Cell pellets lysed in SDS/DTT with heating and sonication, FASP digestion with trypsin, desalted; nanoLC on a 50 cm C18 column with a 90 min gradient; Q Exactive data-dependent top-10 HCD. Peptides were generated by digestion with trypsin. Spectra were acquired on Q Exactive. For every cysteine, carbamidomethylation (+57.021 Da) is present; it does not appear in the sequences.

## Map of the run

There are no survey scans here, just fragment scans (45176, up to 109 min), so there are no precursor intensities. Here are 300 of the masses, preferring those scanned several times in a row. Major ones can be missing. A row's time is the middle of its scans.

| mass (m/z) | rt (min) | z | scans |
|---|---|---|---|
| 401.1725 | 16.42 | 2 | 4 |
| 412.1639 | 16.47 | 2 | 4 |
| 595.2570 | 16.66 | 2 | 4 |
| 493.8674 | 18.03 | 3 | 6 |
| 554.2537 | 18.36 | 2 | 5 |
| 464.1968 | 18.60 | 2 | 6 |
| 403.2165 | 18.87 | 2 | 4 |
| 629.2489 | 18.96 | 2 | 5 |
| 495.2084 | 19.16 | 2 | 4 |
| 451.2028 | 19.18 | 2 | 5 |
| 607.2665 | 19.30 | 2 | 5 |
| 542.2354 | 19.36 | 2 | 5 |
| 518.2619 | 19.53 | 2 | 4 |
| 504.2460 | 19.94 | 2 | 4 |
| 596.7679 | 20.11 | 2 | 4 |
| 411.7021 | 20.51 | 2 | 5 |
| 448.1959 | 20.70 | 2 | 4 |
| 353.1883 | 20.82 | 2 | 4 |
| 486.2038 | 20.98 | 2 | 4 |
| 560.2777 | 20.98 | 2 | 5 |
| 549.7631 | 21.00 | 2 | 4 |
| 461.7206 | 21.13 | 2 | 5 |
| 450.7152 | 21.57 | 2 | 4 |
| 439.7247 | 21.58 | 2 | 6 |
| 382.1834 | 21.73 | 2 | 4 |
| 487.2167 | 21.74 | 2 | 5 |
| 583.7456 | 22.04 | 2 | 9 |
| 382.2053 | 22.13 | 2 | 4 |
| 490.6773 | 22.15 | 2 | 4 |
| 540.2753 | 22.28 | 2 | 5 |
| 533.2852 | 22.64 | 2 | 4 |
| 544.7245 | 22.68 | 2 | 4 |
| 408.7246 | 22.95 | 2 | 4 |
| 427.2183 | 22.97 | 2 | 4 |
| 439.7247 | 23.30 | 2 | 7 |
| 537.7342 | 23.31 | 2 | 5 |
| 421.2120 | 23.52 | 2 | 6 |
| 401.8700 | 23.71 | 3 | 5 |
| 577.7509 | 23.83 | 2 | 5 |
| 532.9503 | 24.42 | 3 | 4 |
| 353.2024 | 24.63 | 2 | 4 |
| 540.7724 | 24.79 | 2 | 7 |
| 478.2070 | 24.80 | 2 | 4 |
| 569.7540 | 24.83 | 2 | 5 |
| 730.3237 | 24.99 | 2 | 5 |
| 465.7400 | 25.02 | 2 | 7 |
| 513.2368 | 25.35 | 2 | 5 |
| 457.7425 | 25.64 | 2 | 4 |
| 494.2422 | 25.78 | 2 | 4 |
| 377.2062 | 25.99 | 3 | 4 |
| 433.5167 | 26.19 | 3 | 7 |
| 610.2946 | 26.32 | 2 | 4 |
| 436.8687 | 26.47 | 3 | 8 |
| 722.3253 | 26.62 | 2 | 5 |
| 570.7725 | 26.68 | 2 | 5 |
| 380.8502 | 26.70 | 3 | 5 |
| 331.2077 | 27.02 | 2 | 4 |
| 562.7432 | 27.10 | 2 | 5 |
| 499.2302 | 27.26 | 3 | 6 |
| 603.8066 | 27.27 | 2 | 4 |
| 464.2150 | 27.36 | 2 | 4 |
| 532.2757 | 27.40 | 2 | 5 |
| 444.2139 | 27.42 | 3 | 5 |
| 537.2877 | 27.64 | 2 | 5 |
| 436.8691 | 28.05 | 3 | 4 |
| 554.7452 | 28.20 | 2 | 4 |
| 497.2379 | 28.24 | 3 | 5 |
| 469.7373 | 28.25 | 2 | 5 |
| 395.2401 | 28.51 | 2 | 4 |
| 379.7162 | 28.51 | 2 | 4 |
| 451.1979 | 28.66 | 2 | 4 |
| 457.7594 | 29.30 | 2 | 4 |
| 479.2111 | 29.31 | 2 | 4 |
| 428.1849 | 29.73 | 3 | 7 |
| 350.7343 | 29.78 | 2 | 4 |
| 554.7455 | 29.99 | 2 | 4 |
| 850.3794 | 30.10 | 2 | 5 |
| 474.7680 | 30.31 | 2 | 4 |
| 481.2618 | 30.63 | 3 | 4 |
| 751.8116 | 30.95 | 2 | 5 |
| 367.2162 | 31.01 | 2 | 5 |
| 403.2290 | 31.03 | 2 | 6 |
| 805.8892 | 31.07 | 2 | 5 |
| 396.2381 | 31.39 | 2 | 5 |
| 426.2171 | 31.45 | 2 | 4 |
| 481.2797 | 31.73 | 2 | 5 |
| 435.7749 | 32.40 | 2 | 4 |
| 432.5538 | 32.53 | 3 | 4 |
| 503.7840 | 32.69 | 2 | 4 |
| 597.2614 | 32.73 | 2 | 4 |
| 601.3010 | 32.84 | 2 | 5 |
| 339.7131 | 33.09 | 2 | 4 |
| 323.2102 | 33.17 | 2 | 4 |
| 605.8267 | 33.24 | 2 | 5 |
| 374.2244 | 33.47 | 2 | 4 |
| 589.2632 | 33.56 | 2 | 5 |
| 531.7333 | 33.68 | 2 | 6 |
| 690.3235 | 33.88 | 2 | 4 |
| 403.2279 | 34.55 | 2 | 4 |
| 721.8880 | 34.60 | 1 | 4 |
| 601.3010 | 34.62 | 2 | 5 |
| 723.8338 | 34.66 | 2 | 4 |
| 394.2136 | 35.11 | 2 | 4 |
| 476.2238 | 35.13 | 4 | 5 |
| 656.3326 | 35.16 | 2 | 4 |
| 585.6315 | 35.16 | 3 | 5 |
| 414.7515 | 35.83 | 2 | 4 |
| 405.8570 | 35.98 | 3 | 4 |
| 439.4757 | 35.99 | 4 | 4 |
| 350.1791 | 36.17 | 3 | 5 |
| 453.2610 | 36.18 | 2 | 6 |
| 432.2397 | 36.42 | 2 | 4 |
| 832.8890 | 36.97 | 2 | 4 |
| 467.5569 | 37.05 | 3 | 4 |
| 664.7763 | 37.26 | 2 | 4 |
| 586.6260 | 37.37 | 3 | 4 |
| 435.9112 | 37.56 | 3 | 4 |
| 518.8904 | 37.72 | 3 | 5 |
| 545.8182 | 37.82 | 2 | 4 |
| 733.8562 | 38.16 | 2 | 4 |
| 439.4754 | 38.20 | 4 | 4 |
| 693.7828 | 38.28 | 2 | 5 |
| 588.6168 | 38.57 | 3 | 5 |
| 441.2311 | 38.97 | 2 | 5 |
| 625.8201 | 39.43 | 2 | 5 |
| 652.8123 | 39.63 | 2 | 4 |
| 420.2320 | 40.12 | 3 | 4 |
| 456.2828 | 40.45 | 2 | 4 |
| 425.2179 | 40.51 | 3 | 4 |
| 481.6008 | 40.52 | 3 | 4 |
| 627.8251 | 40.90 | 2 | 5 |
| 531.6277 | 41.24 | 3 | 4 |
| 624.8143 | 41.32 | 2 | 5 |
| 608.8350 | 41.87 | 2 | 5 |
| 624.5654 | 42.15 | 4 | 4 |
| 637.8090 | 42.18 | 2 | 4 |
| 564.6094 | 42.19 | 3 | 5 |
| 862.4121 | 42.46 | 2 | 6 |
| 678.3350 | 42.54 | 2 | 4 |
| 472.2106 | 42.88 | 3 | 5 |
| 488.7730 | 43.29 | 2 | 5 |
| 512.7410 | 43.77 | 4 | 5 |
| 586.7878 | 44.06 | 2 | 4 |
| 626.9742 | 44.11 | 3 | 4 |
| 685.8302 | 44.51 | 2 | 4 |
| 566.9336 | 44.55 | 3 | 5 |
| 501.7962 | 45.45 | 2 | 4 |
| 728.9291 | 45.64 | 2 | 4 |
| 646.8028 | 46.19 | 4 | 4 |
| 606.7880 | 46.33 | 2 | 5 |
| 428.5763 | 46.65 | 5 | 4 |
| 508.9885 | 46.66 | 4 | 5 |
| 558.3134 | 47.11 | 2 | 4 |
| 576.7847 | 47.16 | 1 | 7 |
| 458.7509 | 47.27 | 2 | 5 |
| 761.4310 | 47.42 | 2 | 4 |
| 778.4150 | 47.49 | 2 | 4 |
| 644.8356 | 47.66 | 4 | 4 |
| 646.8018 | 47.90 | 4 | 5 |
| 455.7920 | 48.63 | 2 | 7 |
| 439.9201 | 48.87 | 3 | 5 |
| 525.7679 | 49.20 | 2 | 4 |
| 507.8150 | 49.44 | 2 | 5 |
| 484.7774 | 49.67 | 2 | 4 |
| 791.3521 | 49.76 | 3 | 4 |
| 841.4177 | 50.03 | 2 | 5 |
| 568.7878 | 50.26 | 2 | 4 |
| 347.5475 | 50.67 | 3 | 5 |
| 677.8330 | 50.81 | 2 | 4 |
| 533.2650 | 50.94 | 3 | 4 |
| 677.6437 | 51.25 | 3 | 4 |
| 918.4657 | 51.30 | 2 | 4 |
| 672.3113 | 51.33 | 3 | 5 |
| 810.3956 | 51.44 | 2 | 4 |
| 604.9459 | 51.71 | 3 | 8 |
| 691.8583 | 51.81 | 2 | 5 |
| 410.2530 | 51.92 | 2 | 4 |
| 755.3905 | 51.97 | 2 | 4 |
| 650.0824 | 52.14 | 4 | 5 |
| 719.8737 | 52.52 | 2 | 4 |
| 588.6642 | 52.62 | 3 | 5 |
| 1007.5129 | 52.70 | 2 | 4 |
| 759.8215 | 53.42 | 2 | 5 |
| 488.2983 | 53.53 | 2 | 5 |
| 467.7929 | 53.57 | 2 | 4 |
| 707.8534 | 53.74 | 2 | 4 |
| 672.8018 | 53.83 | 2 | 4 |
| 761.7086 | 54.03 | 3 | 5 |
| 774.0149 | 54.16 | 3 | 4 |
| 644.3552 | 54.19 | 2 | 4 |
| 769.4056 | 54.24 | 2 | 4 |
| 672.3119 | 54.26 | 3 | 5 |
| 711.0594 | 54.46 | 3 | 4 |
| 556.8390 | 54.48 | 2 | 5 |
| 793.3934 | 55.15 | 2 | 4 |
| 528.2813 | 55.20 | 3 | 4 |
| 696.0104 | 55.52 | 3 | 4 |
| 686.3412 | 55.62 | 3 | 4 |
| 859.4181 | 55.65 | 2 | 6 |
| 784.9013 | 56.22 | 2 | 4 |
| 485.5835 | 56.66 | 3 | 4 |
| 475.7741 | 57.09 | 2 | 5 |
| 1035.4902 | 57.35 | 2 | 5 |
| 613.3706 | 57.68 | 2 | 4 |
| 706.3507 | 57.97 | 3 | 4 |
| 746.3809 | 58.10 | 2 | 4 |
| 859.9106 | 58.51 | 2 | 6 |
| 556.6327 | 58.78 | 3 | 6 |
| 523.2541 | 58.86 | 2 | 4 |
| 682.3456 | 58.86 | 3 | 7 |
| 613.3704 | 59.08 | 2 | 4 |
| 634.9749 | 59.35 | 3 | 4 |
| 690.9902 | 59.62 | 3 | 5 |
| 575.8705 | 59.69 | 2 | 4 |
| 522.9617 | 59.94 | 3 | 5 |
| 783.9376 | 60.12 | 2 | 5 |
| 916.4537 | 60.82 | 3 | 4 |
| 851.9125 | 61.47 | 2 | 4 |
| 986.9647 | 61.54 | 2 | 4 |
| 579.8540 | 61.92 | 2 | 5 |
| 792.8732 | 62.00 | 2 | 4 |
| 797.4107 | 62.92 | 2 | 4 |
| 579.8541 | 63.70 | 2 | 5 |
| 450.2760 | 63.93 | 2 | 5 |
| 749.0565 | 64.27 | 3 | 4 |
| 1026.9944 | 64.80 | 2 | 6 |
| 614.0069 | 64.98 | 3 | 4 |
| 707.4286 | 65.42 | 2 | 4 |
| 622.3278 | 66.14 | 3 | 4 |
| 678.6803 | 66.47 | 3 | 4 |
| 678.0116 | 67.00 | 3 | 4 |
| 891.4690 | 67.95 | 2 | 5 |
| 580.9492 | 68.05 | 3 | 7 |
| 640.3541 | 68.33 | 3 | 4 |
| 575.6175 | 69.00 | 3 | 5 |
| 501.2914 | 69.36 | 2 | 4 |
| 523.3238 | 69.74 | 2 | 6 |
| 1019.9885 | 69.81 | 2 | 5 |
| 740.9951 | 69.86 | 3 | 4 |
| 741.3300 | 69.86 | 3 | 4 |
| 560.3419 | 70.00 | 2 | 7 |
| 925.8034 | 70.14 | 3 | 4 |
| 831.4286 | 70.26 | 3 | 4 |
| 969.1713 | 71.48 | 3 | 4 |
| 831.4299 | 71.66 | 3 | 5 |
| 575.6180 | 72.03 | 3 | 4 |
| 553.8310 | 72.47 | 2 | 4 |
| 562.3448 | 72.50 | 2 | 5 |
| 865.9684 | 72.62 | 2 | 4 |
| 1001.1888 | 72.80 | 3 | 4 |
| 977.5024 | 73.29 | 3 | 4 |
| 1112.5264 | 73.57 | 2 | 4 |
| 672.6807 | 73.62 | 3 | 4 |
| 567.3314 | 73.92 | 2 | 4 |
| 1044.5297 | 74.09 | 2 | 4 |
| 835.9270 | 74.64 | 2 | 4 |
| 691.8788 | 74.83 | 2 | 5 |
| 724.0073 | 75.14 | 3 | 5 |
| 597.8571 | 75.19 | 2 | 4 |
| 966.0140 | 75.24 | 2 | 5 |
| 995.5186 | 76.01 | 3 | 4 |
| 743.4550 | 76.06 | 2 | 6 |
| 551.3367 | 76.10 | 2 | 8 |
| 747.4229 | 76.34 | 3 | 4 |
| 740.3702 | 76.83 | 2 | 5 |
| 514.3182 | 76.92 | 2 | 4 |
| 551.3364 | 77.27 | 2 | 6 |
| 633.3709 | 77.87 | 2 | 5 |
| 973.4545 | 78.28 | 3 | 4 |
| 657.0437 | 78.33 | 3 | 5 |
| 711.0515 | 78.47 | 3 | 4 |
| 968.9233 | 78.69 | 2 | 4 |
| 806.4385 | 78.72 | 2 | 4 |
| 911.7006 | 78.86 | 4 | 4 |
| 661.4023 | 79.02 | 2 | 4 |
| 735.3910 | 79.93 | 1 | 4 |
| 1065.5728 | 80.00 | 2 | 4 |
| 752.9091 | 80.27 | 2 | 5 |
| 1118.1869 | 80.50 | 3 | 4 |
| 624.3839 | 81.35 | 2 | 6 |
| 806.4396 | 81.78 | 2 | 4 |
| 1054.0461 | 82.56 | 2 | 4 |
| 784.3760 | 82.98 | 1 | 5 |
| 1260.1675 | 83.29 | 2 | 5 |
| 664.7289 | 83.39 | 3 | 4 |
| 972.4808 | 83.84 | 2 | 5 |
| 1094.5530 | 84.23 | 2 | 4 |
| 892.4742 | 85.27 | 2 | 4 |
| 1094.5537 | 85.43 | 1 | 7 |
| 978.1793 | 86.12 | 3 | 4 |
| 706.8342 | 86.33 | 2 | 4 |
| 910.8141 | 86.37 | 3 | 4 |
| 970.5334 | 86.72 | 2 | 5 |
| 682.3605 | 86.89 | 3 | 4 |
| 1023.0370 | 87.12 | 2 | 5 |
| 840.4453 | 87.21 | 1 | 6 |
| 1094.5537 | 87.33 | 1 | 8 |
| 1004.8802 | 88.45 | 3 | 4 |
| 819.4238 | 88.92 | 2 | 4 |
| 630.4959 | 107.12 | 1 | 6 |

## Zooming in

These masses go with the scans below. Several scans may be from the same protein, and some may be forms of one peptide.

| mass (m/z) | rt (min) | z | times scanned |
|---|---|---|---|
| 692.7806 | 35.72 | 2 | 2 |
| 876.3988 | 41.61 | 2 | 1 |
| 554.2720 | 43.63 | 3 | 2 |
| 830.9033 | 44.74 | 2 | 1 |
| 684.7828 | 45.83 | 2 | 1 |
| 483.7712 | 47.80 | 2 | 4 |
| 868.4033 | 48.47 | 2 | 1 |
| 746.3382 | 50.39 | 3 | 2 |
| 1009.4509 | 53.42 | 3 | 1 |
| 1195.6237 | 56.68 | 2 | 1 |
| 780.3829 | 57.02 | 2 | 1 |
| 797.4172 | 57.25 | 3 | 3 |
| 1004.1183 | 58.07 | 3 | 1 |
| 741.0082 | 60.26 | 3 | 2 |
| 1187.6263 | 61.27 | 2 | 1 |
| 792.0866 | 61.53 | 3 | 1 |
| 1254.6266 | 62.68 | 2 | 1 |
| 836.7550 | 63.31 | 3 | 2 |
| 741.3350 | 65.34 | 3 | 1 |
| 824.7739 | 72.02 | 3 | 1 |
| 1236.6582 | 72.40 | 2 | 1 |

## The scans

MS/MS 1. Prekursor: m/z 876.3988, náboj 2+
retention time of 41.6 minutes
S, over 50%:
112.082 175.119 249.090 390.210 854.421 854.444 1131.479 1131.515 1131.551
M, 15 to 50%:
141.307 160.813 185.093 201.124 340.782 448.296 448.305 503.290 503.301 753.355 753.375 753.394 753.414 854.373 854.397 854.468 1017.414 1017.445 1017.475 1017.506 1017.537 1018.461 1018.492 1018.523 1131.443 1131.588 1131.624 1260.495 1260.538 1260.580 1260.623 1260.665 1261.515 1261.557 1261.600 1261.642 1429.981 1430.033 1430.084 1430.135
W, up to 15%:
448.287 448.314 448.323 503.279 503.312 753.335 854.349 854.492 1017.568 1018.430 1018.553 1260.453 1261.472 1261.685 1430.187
Best match: SGVTM[Oxidation]ENYTSYLGGTR
How sure: 0.99
Peak identities: 175.119 is y1, 390.210 is y4, 503.290 is y5, 753.394 is y7, 854.444 is y8, 1017.506 is y9, 1131.551 is y10, 1260.580 is y11

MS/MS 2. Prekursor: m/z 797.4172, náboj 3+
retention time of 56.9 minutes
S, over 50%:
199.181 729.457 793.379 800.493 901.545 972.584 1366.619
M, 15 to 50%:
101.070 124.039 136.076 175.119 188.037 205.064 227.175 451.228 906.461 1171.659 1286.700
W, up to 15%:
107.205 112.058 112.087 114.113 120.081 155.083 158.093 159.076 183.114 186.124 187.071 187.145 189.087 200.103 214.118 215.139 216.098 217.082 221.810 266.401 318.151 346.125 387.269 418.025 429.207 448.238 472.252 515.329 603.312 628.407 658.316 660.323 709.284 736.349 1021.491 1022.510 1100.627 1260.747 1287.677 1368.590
Best match: GM[Oxidation]LTGTVSQNVDAQATATLQVLR
How sure: 0.99
Peak identities: 101.070 is Q immonium, 112.087 is R-17 immonium, 158.093 is y1-17, 159.076 is internal TG, 175.119 is y1, 186.124 is internal NV-28, 187.071 is internal DA, 187.145 is internal LT-28, 200.103 is internal AQ, 205.064 is b2, 214.118 is internal NV, 215.139 is internal LT, 216.098 is internal SQ, 318.151 is b3, 387.269 is y3, 429.207 is internal VSQN, 515.329 is y4, 628.407 is y5, 658.316 is b7-18, 729.457 is y6, 800.493 is y7, 901.545 is y8, 972.584 is y9, 1100.627 is y10, 1171.659 is y11, 1286.700 is y12

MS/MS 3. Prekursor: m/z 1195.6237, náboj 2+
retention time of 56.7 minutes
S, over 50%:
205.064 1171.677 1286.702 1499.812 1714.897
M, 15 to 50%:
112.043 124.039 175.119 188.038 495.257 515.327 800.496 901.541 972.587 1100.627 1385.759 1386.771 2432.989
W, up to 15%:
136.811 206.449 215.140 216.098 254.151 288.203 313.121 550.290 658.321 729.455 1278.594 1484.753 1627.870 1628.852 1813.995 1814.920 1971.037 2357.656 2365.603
Same neutral mass as scan 2, in a different charge state and at about the same time. Recurring here: that scan's y4, y6, y7, y8, y9, y10, y11 and y12.
Best match: GM[Oxidation]LTGTVSQNVDAQATATLQVLR
How sure: 0.99
Peak identities: 175.119 is y1, 205.064 is b2, 215.140 is internal LT, 216.098 is internal SQ, 254.151 is b3-64, 288.203 is y2, 515.327 is y4, 658.321 is b7-18, 729.455 is y6, 800.496 is y7, 901.541 is y8, 972.587 is y9, 1100.627 is y10, 1171.677 is y11, 1286.702 is y12, 1385.759 is y13, 1386.771 is y13 13C, 1499.812 is y14, 1627.870 is y15, 1714.897 is y16, 1813.995 is y17

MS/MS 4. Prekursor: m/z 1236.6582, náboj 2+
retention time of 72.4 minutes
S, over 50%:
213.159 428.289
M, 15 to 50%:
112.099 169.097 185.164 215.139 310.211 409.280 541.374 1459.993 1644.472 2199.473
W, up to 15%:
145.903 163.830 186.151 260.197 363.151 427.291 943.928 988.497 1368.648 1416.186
Best match: VLLTIYNSNDNFLSSSYLPALK
How sure: 0.60
Peak identities: 169.097 is internal PA, 185.164 is a2, 213.159 is b2, 215.139 is internal LT, 260.197 is y2, 409.280 is b4-18, 427.291 is b4, 428.289 is y4, 541.374 is y5

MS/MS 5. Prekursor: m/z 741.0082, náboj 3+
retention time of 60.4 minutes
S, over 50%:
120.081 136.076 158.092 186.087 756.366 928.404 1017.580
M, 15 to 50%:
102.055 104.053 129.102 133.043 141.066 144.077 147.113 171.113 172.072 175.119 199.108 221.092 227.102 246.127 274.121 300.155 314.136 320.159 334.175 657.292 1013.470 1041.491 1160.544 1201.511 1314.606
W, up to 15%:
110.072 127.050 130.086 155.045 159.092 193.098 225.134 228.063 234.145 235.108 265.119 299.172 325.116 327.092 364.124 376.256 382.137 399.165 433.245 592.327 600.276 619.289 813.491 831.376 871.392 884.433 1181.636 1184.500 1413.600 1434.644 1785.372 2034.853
Best match: NGDGMLGYVLCIGDVGHNDSK
How sure: 0.99
Peak identities: 104.053 is M immonium, 110.072 is H immonium, 129.102 is y1-18, 130.086 is y1-17, 133.043 is C(cam) immonium, 136.076 is Y immonium, 144.077 is a2, 147.113 is y1, 155.045 is b2-17, 172.072 is b2, 234.145 is y2, 320.159 is internal GYV, 327.092 is b4-17, 334.175 is internal LGY, 433.245 is internal LGYV, 600.276 is y5, 657.292 is y6, 756.366 is y7, 871.392 is y8, 928.404 is y9, 1041.491 is y10, 1184.500 is y11-17, 1201.511 is y11, 1314.606 is y12

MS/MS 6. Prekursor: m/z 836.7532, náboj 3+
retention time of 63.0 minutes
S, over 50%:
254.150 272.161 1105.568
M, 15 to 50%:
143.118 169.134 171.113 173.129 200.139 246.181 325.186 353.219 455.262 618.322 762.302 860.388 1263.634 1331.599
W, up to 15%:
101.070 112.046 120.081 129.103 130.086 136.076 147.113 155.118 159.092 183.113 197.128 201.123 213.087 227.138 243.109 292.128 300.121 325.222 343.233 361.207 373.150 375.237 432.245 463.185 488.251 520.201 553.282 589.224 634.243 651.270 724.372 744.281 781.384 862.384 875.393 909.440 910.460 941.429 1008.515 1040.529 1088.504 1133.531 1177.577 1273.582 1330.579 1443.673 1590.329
Best match: GITVPDSYGNQISAPVQYWADVK
How sure: 0.99
Peak identities: 101.070 is Q immonium, 129.103 is y1-18, 130.086 is y1-17, 136.076 is Y immonium, 143.118 is a2, 147.113 is y1, 159.092 is W immonium, 169.134 is internal VP-28, 171.113 is b2, 173.129 is internal TV-28, 183.113 is internal TV-18, 197.128 is internal VP, 201.123 is internal TV, 213.087 is internal PD, 243.109 is internal NQ, 246.181 is y2, 254.150 is b3-18, 272.161 is b3, 292.128 is internal QY, 300.121 is internal PDS, 325.186 is internal PVQ, 353.219 is b4-18, 361.207 is y3, 373.150 is internal WAD, 432.245 is y4, 463.185 is internal PDSY, 488.251 is internal PVQY, 520.201 is internal PDSYG, 553.282 is y9(2+), 618.322 is y5, 634.243 is internal PDSYGN, 781.384 is y6, 909.440 is y7, 1008.515 is y8, 1105.568 is y9, 1263.634 is y11

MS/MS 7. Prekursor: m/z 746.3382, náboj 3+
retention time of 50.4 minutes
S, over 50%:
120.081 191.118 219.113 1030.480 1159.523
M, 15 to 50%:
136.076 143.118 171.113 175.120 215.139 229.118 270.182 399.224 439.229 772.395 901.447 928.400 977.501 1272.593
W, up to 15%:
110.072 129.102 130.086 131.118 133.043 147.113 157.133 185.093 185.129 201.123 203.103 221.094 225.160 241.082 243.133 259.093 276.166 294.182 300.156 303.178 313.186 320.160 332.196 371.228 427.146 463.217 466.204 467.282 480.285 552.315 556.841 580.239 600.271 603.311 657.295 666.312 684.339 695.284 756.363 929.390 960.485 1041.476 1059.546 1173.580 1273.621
Relative to scan 5, this peptide measures about 15.99 Da heavier. Shared peaks include that scan's y1, y5, y6, y7, y9 and y10.
Best match: NGDGM[Oxidation]LGYVLCIGDVGHNDSK
How sure: 0.90
Peak identities: 110.072 is H immonium, 129.102 is y1-18, 130.086 is y1-17, 133.043 is C(cam) immonium, 136.076 is Y immonium, 147.113 is y1, 463.217 is y4, 600.271 is y5, 657.295 is y6, 756.363 is y7, 928.400 is y9, 1041.476 is y10
Probably co-isolated: FALEEEGYIYTR, 2+, precursor 745.86. Ions: 175.120 is y1, 219.113 is b2, 276.166 is y2, 332.196 is b3, 439.229 is y3, 552.315 is y4, 772.395 is y6, 1030.480 is y8, 1159.523 is y9

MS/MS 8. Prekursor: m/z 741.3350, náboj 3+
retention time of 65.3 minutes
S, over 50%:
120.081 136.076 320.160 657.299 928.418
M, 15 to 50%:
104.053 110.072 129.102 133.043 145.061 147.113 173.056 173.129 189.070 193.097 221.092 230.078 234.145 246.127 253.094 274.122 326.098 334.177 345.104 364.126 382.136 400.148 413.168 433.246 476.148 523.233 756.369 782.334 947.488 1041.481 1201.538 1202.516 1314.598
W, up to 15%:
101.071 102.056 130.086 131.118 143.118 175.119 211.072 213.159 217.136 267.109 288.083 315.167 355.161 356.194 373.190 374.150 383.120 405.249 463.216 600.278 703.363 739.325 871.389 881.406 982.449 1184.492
Relative to scan 5, this peptide measures about 0.98 Da heavier. Recurring here: scan 5's y2, y5, y6, y7, y8, y9, y10 and y12. Moved by the same mass: scan 5's b2 to 173.056.
Best match: N[Deamidated]GDGMLGYVLCIGDVGHNDSK
How sure: 0.98
Peak identities: 104.053 is M immonium, 110.072 is H immonium, 129.102 is y1-18, 130.086 is y1-17, 133.043 is C(cam) immonium, 136.076 is Y immonium, 145.061 is a2, 147.113 is y1, 173.056 is b2, 189.070 is internal GM, 193.097 is internal GY-28, 213.159 is internal VL, 221.092 is internal GY, 230.078 is internal ND, 234.145 is y2, 246.127 is internal LC-28, 274.122 is internal LC, 288.083 is b3, 320.160 is internal GYV, 334.177 is internal LGY, 345.104 is b4, 373.190 is internal VLC, 433.246 is internal LGYV, 463.216 is y4, 476.148 is b5, 600.278 is y5, 657.299 is y6, 739.325 is y7-17, 756.369 is y7, 871.389 is y8, 928.418 is y9, 1041.481 is y10, 1184.492 is y11-17, 1201.538 is y11, 1314.598 is y12

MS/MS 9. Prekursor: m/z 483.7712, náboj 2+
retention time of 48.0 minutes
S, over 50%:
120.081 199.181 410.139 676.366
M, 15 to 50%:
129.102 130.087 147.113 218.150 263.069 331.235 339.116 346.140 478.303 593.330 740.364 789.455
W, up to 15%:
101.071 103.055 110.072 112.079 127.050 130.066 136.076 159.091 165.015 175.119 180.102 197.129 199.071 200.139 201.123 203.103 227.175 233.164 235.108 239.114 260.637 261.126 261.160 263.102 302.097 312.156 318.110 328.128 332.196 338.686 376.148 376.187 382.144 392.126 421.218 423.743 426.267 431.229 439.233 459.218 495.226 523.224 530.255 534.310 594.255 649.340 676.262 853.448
Best match: LIM[Oxidation]DFLAK
How sure: 0.99
Peak identities: 120.081 is F immonium, 129.102 is y1-18, 130.087 is y1-17, 147.113 is y1, 199.181 is a2, 200.139 is y2-18, 201.123 is y2-17, 218.150 is y2, 227.175 is b2, 233.164 is internal FL-28, 235.108 is internal DF-28, 261.126 is internal IM[Oxidation], 261.160 is internal FL, 263.069 is internal M[Oxidation]D, 263.102 is internal DF, 331.235 is y3, 332.196 is internal FLA, 376.187 is internal DFL, 410.139 is internal M[Oxidation]DF, 478.303 is y4, 523.224 is internal IM[Oxidation]DF, 593.330 is y5, 676.366 is y6-64, 740.364 is y6, 789.455 is y7-64, 853.448 is y7

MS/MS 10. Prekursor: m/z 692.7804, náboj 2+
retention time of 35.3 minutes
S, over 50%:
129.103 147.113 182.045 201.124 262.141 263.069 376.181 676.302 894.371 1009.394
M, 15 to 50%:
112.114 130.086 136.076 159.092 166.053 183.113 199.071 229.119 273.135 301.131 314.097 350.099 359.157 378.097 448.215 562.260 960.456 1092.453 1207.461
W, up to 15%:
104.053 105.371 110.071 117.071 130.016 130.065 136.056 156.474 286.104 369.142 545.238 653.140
Best match: IDM[Oxidation]DSMNWNDK
How sure: 0.99
Peak identities: 104.053 is M immonium, 129.103 is y1-18, 130.086 is y1-17, 147.113 is y1, 159.092 is W immonium, 201.124 is a2, 229.119 is b2, 262.141 is y2, 263.069 is internal DM[Oxidation], 273.135 is internal NW-28, 301.131 is internal NW, 350.099 is internal M[Oxidation]DS, 359.157 is y3-17, 376.181 is y3, 378.097 is internal DM[Oxidation]D, 545.238 is y4-17, 562.260 is y4, 676.302 is y5, 894.371 is y7, 1009.394 is b8, 1207.461 is y10-64

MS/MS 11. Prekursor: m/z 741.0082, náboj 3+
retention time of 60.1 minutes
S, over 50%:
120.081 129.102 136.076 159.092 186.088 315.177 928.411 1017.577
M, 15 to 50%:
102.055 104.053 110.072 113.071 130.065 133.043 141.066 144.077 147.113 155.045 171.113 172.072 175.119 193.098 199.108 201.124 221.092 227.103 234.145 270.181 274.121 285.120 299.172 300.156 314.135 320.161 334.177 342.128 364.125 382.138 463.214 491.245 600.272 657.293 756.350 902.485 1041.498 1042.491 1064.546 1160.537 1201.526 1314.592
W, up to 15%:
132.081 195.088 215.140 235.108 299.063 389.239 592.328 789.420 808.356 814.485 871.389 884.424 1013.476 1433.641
Same precursor as scan 5 and at about the same time. Shared peaks include that scan's y2, y5, y6, y8, y9, y10, y11 and y12.
Best match: NGDGMLGYVLCIGDVGHNDSK
How sure: 0.99
Peak identities: 104.053 is M immonium, 110.072 is H immonium, 129.102 is y1-18, 133.043 is C(cam) immonium, 136.076 is Y immonium, 144.077 is a2, 147.113 is y1, 155.045 is b2-17, 172.072 is b2, 234.145 is y2, 320.161 is internal GYV, 334.177 is internal LGY, 463.214 is y4, 600.272 is y5, 657.293 is y6, 871.389 is y8, 928.411 is y9, 1041.498 is y10, 1201.526 is y11, 1314.592 is y12

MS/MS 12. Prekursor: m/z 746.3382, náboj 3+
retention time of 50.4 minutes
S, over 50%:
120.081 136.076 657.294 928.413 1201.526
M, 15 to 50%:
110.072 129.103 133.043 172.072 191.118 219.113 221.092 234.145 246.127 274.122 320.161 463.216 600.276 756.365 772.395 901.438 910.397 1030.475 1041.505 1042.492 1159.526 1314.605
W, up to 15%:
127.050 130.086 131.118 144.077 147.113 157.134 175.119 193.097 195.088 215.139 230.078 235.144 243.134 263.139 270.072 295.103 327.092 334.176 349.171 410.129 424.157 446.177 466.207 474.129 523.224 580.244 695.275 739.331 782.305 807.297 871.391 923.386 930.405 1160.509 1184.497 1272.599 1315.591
Same precursor as scan 7 and at about the same time. Recurring here: that scan's y1, y4, y5, y6, y7 and y9.
Best match: NGDGM[Oxidation]LGYVLCIGDVGHNDSK
How sure: 0.99
Peak identities: 110.072 is H immonium, 129.103 is y1-18, 130.086 is y1-17, 133.043 is C(cam) immonium, 136.076 is Y immonium, 144.077 is a2, 147.113 is y1, 172.072 is b2, 193.097 is internal GY-28, 195.088 is internal GH, 221.092 is internal GY, 230.078 is internal ND, 234.145 is y2, 235.144 is internal YV-28, 246.127 is internal LC-28, 263.139 is internal YV, 270.072 is b3-17, 274.122 is internal LC, 320.161 is internal GYV, 327.092 is b4-17, 334.176 is internal LGY, 349.171 is y3, 424.157 is internal GHND, 463.216 is y4, 474.129 is b5-17, 600.276 is y5, 657.294 is y6, 739.331 is y7-17, 756.365 is y7, 807.297 is b8-17, 871.391 is y8, 910.397 is y9-18, 923.386 is b9, 928.413 is y9, 1041.505 is y10, 1184.497 is y11-17, 1201.526 is y11, 1314.605 is y12

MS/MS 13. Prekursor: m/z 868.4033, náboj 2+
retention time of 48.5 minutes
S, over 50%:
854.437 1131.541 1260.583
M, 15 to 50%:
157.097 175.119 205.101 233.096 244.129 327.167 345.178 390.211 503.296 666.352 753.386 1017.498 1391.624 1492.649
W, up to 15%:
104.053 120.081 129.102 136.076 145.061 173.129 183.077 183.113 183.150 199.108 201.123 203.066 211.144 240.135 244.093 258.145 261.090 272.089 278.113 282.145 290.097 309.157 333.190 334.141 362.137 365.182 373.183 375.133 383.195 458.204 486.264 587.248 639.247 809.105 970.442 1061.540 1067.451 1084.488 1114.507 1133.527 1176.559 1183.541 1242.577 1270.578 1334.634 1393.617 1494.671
Compared with scan 1, this peptide measures about 15.99 Da lighter. The peaks in common include scan 1's y1, y4, y5, y7, y8, y9, y10 and y11.
Best match: SGVTMENYTSYLGGTR
How sure: 0.99
Peak identities: 104.053 is M immonium, 129.102 is internal GV-28, 136.076 is Y immonium, 145.061 is b2, 157.097 is internal GV, 173.129 is internal VT-28, 175.119 is y1, 183.113 is internal VT-18, 201.123 is internal VT, 205.101 is internal TM-28, 233.096 is internal TM, 240.135 is internal GVT-18, 244.093 is internal EN, 244.129 is b3, 258.145 is internal GVT, 261.090 is internal ME, 278.113 is internal NY, 327.167 is b4-18, 333.190 is y3, 345.178 is b4, 362.137 is internal TME, 373.183 is y4-17, 375.133 is internal MEN, 390.211 is y4, 458.204 is b5-18, 486.264 is y5-17, 503.296 is y5, 587.248 is b6-18, 666.352 is y6, 753.386 is y7, 854.437 is y8, 1017.498 is y9, 1114.507 is y10-17, 1131.541 is y10, 1242.577 is y11-18, 1260.583 is y11, 1391.624 is y12

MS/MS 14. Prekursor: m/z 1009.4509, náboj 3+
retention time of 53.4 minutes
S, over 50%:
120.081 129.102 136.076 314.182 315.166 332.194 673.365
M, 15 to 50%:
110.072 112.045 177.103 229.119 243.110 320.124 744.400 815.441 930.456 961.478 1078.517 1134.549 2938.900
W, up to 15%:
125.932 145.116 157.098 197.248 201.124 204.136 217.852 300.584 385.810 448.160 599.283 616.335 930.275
Best match: IDMDSM[Oxidation]NWNDKTYYVGFDAAGGGAVQGK
How sure: 0.55
Other possibilities: IDM[Oxidation]DSMNWNDKTYYVGFDAAGGGAVQGK - 0.35
The fragments leave the site open.
Peak identities, assuming the first: 120.081 is F immonium, 129.102 is y1-18, 136.076 is Y immonium, 157.098 is internal VG, 201.124 is a2, 204.136 is y2, 229.119 is b2, 243.110 is internal AGGG, 314.182 is y3-18, 315.166 is y3-17, 320.124 is internal GFD, 332.194 is y3, 616.335 is y7, 673.365 is y8, 744.400 is y9, 815.441 is y10, 930.456 is y11, 1134.549 is y13

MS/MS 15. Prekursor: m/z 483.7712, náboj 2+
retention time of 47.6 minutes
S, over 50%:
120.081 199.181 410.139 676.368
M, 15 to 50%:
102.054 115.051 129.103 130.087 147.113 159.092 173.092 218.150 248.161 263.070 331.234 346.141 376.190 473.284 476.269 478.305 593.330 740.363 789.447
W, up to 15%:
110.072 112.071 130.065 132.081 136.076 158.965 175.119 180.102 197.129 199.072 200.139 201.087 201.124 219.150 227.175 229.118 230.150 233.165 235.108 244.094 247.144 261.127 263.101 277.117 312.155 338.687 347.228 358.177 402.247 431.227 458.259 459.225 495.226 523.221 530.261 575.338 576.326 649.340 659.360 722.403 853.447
The same precursor as scan 9 and at about the same time. The peaks in common include that scan's b2, y1, y2, y3, y4, y5, y6 and y7.
Best match: LIM[Oxidation]DFLAK
How sure: 0.99
Peak identities: 120.081 is F immonium, 129.103 is y1-18, 130.087 is y1-17, 147.113 is y1, 199.181 is a2, 200.139 is y2-18, 201.124 is y2-17, 218.150 is y2, 227.175 is b2, 331.234 is y3, 410.139 is internal M[Oxidation]DF, 478.305 is y4, 523.221 is internal IM[Oxidation]DF, 593.330 is y5, 676.368 is y6-64, 740.363 is y6, 789.447 is y7-64, 853.447 is y7

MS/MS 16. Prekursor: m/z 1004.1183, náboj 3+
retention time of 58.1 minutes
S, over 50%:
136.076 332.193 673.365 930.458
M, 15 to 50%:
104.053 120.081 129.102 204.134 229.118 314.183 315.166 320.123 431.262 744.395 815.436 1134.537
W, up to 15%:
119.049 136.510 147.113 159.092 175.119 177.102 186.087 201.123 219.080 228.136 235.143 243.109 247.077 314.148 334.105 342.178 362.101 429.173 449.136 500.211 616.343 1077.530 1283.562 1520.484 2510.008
Best match: IDMDSMNWNDKTYYVGFDAAGGGAVQGK
How sure: 0.90
Peak identities: 104.053 is M immonium, 120.081 is F immonium, 129.102 is y1-18, 136.076 is Y immonium, 147.113 is y1, 159.092 is W immonium, 186.087 is internal QG, 201.123 is a2, 204.134 is y2, 219.080 is internal SM, 228.136 is internal VQ, 229.118 is b2, 243.109 is internal AGGG, 247.077 is internal DM, 314.183 is y3-18, 315.166 is y3-17, 320.123 is internal GFD, 332.193 is y3, 334.105 is internal MDS, 362.101 is internal DMD, 431.262 is y4, 449.136 is internal DMDS, 616.343 is y7, 673.365 is y8, 744.395 is y9, 815.436 is y10, 930.458 is y11, 1077.530 is y12, 1134.537 is y13

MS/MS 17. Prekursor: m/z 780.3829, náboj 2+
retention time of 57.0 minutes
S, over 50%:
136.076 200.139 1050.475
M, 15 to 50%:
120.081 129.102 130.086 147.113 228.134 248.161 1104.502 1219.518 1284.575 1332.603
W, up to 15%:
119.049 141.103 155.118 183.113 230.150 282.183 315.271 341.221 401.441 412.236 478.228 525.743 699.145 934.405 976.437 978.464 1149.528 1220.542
Best match: NLLDGLTGEDVYTK and a sodium ion in place of a proton (+21.982 Da), position not fixed by the fragments
How sure: 0.90
Peak identities: 129.102 is y1-18, 130.086 is y1-17, 136.076 is Y immonium, 147.113 is y1, 200.139 is a2, 228.134 is b2, 230.150 is y2-18, 248.161 is y2, 341.221 is b3, 934.405 is y8, 1050.475 is b10, 1104.502 is y10, 1149.528 is b11, 1332.603 is y12

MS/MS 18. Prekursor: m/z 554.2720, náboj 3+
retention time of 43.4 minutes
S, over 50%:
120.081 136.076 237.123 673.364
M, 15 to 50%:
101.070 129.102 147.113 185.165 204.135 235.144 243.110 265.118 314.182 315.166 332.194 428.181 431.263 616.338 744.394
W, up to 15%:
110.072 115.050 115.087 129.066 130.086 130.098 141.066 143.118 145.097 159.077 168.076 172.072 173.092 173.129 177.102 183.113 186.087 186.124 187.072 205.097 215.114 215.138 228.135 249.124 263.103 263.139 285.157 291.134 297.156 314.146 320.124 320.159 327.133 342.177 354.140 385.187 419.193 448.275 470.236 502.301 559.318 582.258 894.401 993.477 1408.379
Against scan 16, the neutral mass is about 1349.54 Da lighter. Recurring here: that scan's y1, y2, y3, y4, y7, y8 and y9.
Best match: TYYVGFDAAGGGAVQGK
How sure: 0.99
Peak identities: 101.070 is Q immonium, 115.050 is internal GG, 120.081 is F immonium, 129.066 is internal AG, 129.102 is y1-18, 130.086 is y1-17, 136.076 is Y immonium, 147.113 is y1, 159.077 is internal DA-28, 172.072 is internal GGG, 177.102 is internal GF-28, 186.087 is internal QG, 186.124 is y2-18, 187.072 is internal DA, 204.135 is y2, 205.097 is internal GF, 228.135 is internal VQ, 235.144 is internal YV-28, 237.123 is a2, 243.110 is internal AGGG, 263.103 is internal FD, 263.139 is internal YV, 265.118 is b2, 285.157 is internal VQG, 314.182 is y3-18, 315.166 is y3-17, 320.124 is internal GFD, 320.159 is internal YVG, 327.133 is internal YY, 332.194 is y3, 419.193 is internal VGFD, 428.181 is b3, 431.263 is y4, 502.301 is y5, 559.318 is y6, 616.338 is y7, 673.364 is y8, 744.394 is y9

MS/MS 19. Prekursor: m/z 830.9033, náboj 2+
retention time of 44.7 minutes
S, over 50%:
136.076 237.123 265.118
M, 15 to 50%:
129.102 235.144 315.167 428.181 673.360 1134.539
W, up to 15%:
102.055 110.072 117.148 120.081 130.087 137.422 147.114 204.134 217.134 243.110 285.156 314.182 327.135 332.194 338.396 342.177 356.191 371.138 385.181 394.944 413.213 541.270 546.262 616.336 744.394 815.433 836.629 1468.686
Same neutral mass as scan 18, in a different charge state. Shared peaks include scan 18's b2, b3, y1, y2, y3, y7, y8 and y9.
Best match: TYYVGFDAAGGGAVQGK
How sure: 0.99
Peak identities: 120.081 is F immonium, 129.102 is y1-18, 130.087 is y1-17, 136.076 is Y immonium, 147.114 is y1, 204.134 is y2, 237.123 is a2, 243.110 is internal AGGG, 265.118 is b2, 285.156 is internal VQG, 314.182 is y3-18, 315.167 is y3-17, 327.135 is internal YY, 332.194 is y3, 356.191 is internal GAVQ, 428.181 is b3, 616.336 is y7, 673.360 is y8, 744.394 is y9, 815.433 is y10, 1134.539 is y13

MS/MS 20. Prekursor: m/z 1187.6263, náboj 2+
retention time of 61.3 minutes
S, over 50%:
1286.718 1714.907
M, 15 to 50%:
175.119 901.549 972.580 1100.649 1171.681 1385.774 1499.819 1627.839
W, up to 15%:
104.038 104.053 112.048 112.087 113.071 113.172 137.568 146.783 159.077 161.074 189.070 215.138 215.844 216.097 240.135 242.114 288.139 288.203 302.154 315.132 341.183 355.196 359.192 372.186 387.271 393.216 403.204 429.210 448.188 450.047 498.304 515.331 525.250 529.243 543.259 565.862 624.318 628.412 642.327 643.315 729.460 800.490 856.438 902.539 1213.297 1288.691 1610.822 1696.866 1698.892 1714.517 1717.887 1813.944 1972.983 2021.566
Against scan 2, the neutral mass is about 15.99 Da lighter. The peaks in common include scan 2's y5, y6, y7, y8, y9, y10, y11 and y12. Shifted by that mass: that scan's b2 to 189.070, b3 to 302.154.
Best match: GMLTGTVSQNVDAQATATLQVLR
How sure: 0.99
Peak identities: 104.053 is M immonium, 112.087 is R-17 immonium, 159.077 is internal TG, 161.074 is a2, 175.119 is y1, 189.070 is b2, 215.138 is internal LT, 216.097 is internal SQ, 288.203 is y2, 302.154 is b3, 315.132 is internal DAQ, 359.192 is internal TGTV, 372.186 is internal AQAT, 387.271 is y3, 403.204 is b4, 429.210 is internal VSQN, 498.304 is y4-17, 515.331 is y4, 543.259 is b6-18, 628.412 is y5, 642.327 is b7-18, 729.460 is y6, 800.490 is y7, 901.549 is y8, 972.580 is y9, 1100.649 is y10, 1171.681 is y11, 1286.718 is y12, 1385.774 is y13, 1499.819 is y14, 1714.907 is y16

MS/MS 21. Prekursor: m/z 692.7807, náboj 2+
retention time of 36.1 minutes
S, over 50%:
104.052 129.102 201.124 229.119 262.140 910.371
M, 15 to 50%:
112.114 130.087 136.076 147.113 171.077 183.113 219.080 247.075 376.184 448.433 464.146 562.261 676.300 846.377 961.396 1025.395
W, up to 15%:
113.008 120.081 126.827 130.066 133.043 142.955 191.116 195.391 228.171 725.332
The same precursor as scan 10. A modification may sit on another residue here, which would move the fragments between the two sites. Recurring here: that scan's b2, y1, y2, y3, y4 and y5.
Best match: IDMDSM[Oxidation]NWNDK
How sure: 0.99
Peak identities: 104.052 is M immonium, 129.102 is y1-18, 130.087 is y1-17, 147.113 is y1, 201.124 is a2, 219.080 is internal DM-28, 229.119 is b2, 247.075 is internal DM, 262.140 is y2, 376.184 is y3, 464.146 is internal DSM[Oxidation]N, 562.261 is y4, 676.300 is y5, 846.377 is y7-64, 910.371 is y7, 961.396 is y8-64, 1025.395 is y8

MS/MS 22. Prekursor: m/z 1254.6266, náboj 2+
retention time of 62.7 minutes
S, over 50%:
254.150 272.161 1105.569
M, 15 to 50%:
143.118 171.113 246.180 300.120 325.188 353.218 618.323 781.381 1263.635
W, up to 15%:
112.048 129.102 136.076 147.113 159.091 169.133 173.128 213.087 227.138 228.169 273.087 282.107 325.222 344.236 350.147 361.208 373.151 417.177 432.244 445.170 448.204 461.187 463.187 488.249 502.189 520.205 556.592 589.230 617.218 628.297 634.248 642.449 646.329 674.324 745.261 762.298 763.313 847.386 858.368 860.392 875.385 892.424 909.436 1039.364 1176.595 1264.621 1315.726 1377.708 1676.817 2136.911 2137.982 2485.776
Same neutral mass as scan 6, in a different charge state and at about the same time. The peaks in common include scan 6's y2, y3, y4, y5, y6, y7, y9 and y11.
Best match: GITVPDSYGNQISAPVQYWADVK
How sure: 0.99
Peak identities: 129.102 is y1-18, 136.076 is Y immonium, 143.118 is a2, 147.113 is y1, 159.091 is W immonium, 171.113 is b2, 213.087 is internal PD, 228.169 is y2-18, 246.180 is y2, 254.150 is b3-18, 272.161 is b3, 282.107 is internal PDS-18, 300.120 is internal PDS, 325.188 is internal PVQ, 350.147 is internal YW, 353.218 is b4-18, 361.208 is y3, 373.151 is internal WAD, 432.244 is y4, 488.249 is internal PVQY, 520.205 is internal PDSYG, 618.323 is y5, 634.248 is internal PDSYGN, 674.324 is internal PVQYW, 781.381 is y6, 892.424 is y7-17, 909.436 is y7, 1105.569 is y9, 1176.595 is y10, 1263.635 is y11, 2137.982 is y19

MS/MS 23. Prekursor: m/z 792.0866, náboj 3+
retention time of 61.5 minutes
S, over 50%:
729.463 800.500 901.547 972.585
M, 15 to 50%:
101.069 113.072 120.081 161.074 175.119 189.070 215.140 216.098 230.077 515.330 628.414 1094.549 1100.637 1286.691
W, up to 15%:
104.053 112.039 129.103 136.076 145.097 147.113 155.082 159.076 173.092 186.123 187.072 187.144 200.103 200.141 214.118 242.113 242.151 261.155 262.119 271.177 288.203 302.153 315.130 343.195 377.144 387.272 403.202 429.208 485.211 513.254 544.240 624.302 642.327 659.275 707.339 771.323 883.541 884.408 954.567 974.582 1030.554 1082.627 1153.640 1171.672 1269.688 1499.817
The same neutral mass as scan 20, in a different charge state and at about the same time. Recurring here: that scan's y5, y6, y7, y8, y9, y10, y11 and y14.
Best match: GMLTGTVSQNVDAQATATLQVLR
How sure: 0.99
Peak identities: 101.069 is Q immonium, 104.053 is M immonium, 145.097 is internal AT-28, 155.082 is internal AT-18, 159.076 is internal TG, 161.074 is a2, 173.092 is internal AT, 175.119 is y1, 186.123 is internal NV-28, 187.072 is internal DA, 187.144 is internal LT-28, 189.070 is b2, 200.103 is internal AQ, 214.118 is internal NV, 215.140 is internal LT, 216.098 is internal SQ, 242.151 is internal LQ, 271.177 is y2-17, 288.203 is y2, 302.153 is b3, 315.130 is internal DAQ, 343.195 is internal TLQ, 387.272 is y3, 403.202 is b4, 429.208 is internal VSQN, 515.330 is y4, 628.414 is y5, 642.327 is b7-18, 729.463 is y6, 800.500 is y7, 883.541 is y8-18, 901.547 is y8, 954.567 is y9-18, 972.585 is y9, 1082.627 is y10-18, 1100.637 is y10, 1171.672 is y11, 1269.688 is y12-17, 1499.817 is y14

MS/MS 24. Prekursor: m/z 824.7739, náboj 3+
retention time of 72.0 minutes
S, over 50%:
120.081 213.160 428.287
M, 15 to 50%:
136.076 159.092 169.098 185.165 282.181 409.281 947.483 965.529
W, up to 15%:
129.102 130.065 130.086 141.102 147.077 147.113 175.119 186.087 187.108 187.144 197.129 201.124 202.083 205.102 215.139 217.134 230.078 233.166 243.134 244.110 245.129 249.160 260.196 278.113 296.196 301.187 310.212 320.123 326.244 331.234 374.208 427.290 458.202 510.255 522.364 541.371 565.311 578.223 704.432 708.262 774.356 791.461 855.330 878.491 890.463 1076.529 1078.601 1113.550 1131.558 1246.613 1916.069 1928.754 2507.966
Best match: VLLTIYNSNDNFLSSSYLPALK
How sure: 0.99
Peak identities: 120.081 is F immonium, 129.102 is y1-18, 130.086 is y1-17, 136.076 is Y immonium, 141.102 is internal PA-28, 147.113 is y1, 169.098 is internal PA, 185.165 is a2, 187.144 is internal LT-28, 197.129 is internal LT-18, 201.124 is internal LS, 202.083 is internal NS, 213.160 is b2, 215.139 is internal LT, 230.078 is internal ND, 260.196 is y2, 278.113 is internal YN, 282.181 is internal LPA, 326.244 is b3, 331.234 is y3, 374.208 is internal YLP, 409.281 is b4-18, 427.290 is b4, 428.287 is y4, 522.364 is b5-18, 541.371 is y5, 704.432 is y6, 791.461 is y7, 878.491 is y8, 965.529 is y9, 1078.601 is y10

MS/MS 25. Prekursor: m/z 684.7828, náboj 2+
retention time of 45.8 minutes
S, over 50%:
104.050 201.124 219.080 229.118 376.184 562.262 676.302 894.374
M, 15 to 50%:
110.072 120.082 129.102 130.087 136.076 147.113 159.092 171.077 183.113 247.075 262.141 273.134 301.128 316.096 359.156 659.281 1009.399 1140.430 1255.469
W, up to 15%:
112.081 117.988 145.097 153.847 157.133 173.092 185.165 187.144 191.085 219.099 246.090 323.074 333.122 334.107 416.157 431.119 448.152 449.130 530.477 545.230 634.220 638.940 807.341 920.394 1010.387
Against scan 10, the neutral mass is about 16.00 Da lighter. The peaks in common include scan 10's b2, y1, y2, y3, y4, y5 and y7.
Best match: IDMDSMNWNDK
How sure: 0.99
Peak identities: 104.050 is M immonium, 129.102 is y1-18, 130.087 is y1-17, 147.113 is y1, 159.092 is W immonium, 191.085 is internal SM-28, 201.124 is a2, 219.080 is internal SM, 229.118 is b2, 246.090 is internal MN, 247.075 is internal DM, 262.141 is y2, 273.134 is internal NW-28, 301.128 is internal NW, 316.096 is internal MDS-18, 333.122 is internal SMN, 334.107 is internal MDS, 359.156 is y3-17, 376.184 is y3, 416.157 is internal WND, 448.152 is internal DSMN, 449.130 is internal DMDS, 545.230 is y4-17, 562.262 is y4, 659.281 is y5-17, 676.302 is y5, 807.341 is y6, 894.374 is y7, 1009.399 is y8, 1140.430 is y9, 1255.469 is y10

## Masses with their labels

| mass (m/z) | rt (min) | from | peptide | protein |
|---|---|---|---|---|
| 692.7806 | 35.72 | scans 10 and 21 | IDM[Oxidation]DSMNWNDK | mglB |
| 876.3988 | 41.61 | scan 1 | SGVTM[Oxidation]ENYTSYLGGTR | mglB |
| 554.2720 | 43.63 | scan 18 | TYYVGFDAAGGGAVQGK | mglB |
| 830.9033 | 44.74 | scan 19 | TYYVGFDAAGGGAVQGK | mglB |
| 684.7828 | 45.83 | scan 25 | IDMDSMNWNDK | mglB |
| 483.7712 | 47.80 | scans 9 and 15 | LIM[Oxidation]DFLAK | mglB |
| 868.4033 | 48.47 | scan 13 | SGVTMENYTSYLGGTR | mglB |
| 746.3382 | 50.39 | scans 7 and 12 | NGDGM[Oxidation]LGYVLCIGDVGHNDSK | mglB |
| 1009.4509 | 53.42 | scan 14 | IDMDSM[Oxidation]NWNDKTYYVGFDAAGGGAVQGK (site uncertain) | mglB |
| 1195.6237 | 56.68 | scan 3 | GM[Oxidation]LTGTVSQNVDAQATATLQVLR | mglB |
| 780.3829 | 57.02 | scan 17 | NLLDGLTGEDVYTK plus a sodium ion in place of a proton (+21.982 Da), site not determined | mglB |
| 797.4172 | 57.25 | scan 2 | GM[Oxidation]LTGTVSQNVDAQATATLQVLR | mglB |
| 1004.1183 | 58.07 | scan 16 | IDMDSMNWNDKTYYVGFDAAGGGAVQGK | mglB |
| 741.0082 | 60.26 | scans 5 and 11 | NGDGMLGYVLCIGDVGHNDSK | mglB |
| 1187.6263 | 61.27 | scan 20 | GMLTGTVSQNVDAQATATLQVLR | mglB |
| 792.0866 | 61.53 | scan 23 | GMLTGTVSQNVDAQATATLQVLR | mglB |
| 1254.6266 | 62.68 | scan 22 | GITVPDSYGNQISAPVQYWADVK | mglB |
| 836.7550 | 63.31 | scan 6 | GITVPDSYGNQISAPVQYWADVK | mglB |
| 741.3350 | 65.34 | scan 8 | N[Deamidated]GDGMLGYVLCIGDVGHNDSK | mglB |
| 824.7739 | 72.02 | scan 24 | VLLTIYNSNDNFLSSSYLPALK | mglB |
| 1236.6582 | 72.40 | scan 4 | VLLTIYNSNDNFLSSSYLPALK (uncertain) | mglB, if the peptide is right |

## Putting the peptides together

- Scans 1, 2, 3, 5, 6, 7, 8, 9, 10, 11, 12, 13, 14, 15, 16, 17, 18, 19, 20, 21, 22, 23, 24 and 25: 10 peptides of Galactose/glucose-binding lipoprotein (mglB, S5ZXP6, Treponema pedis). These scans cover residues 52-87, 95-115, 229-288, 295-310 and 324-345 of its 400 residues. Scan 4 may belong here too.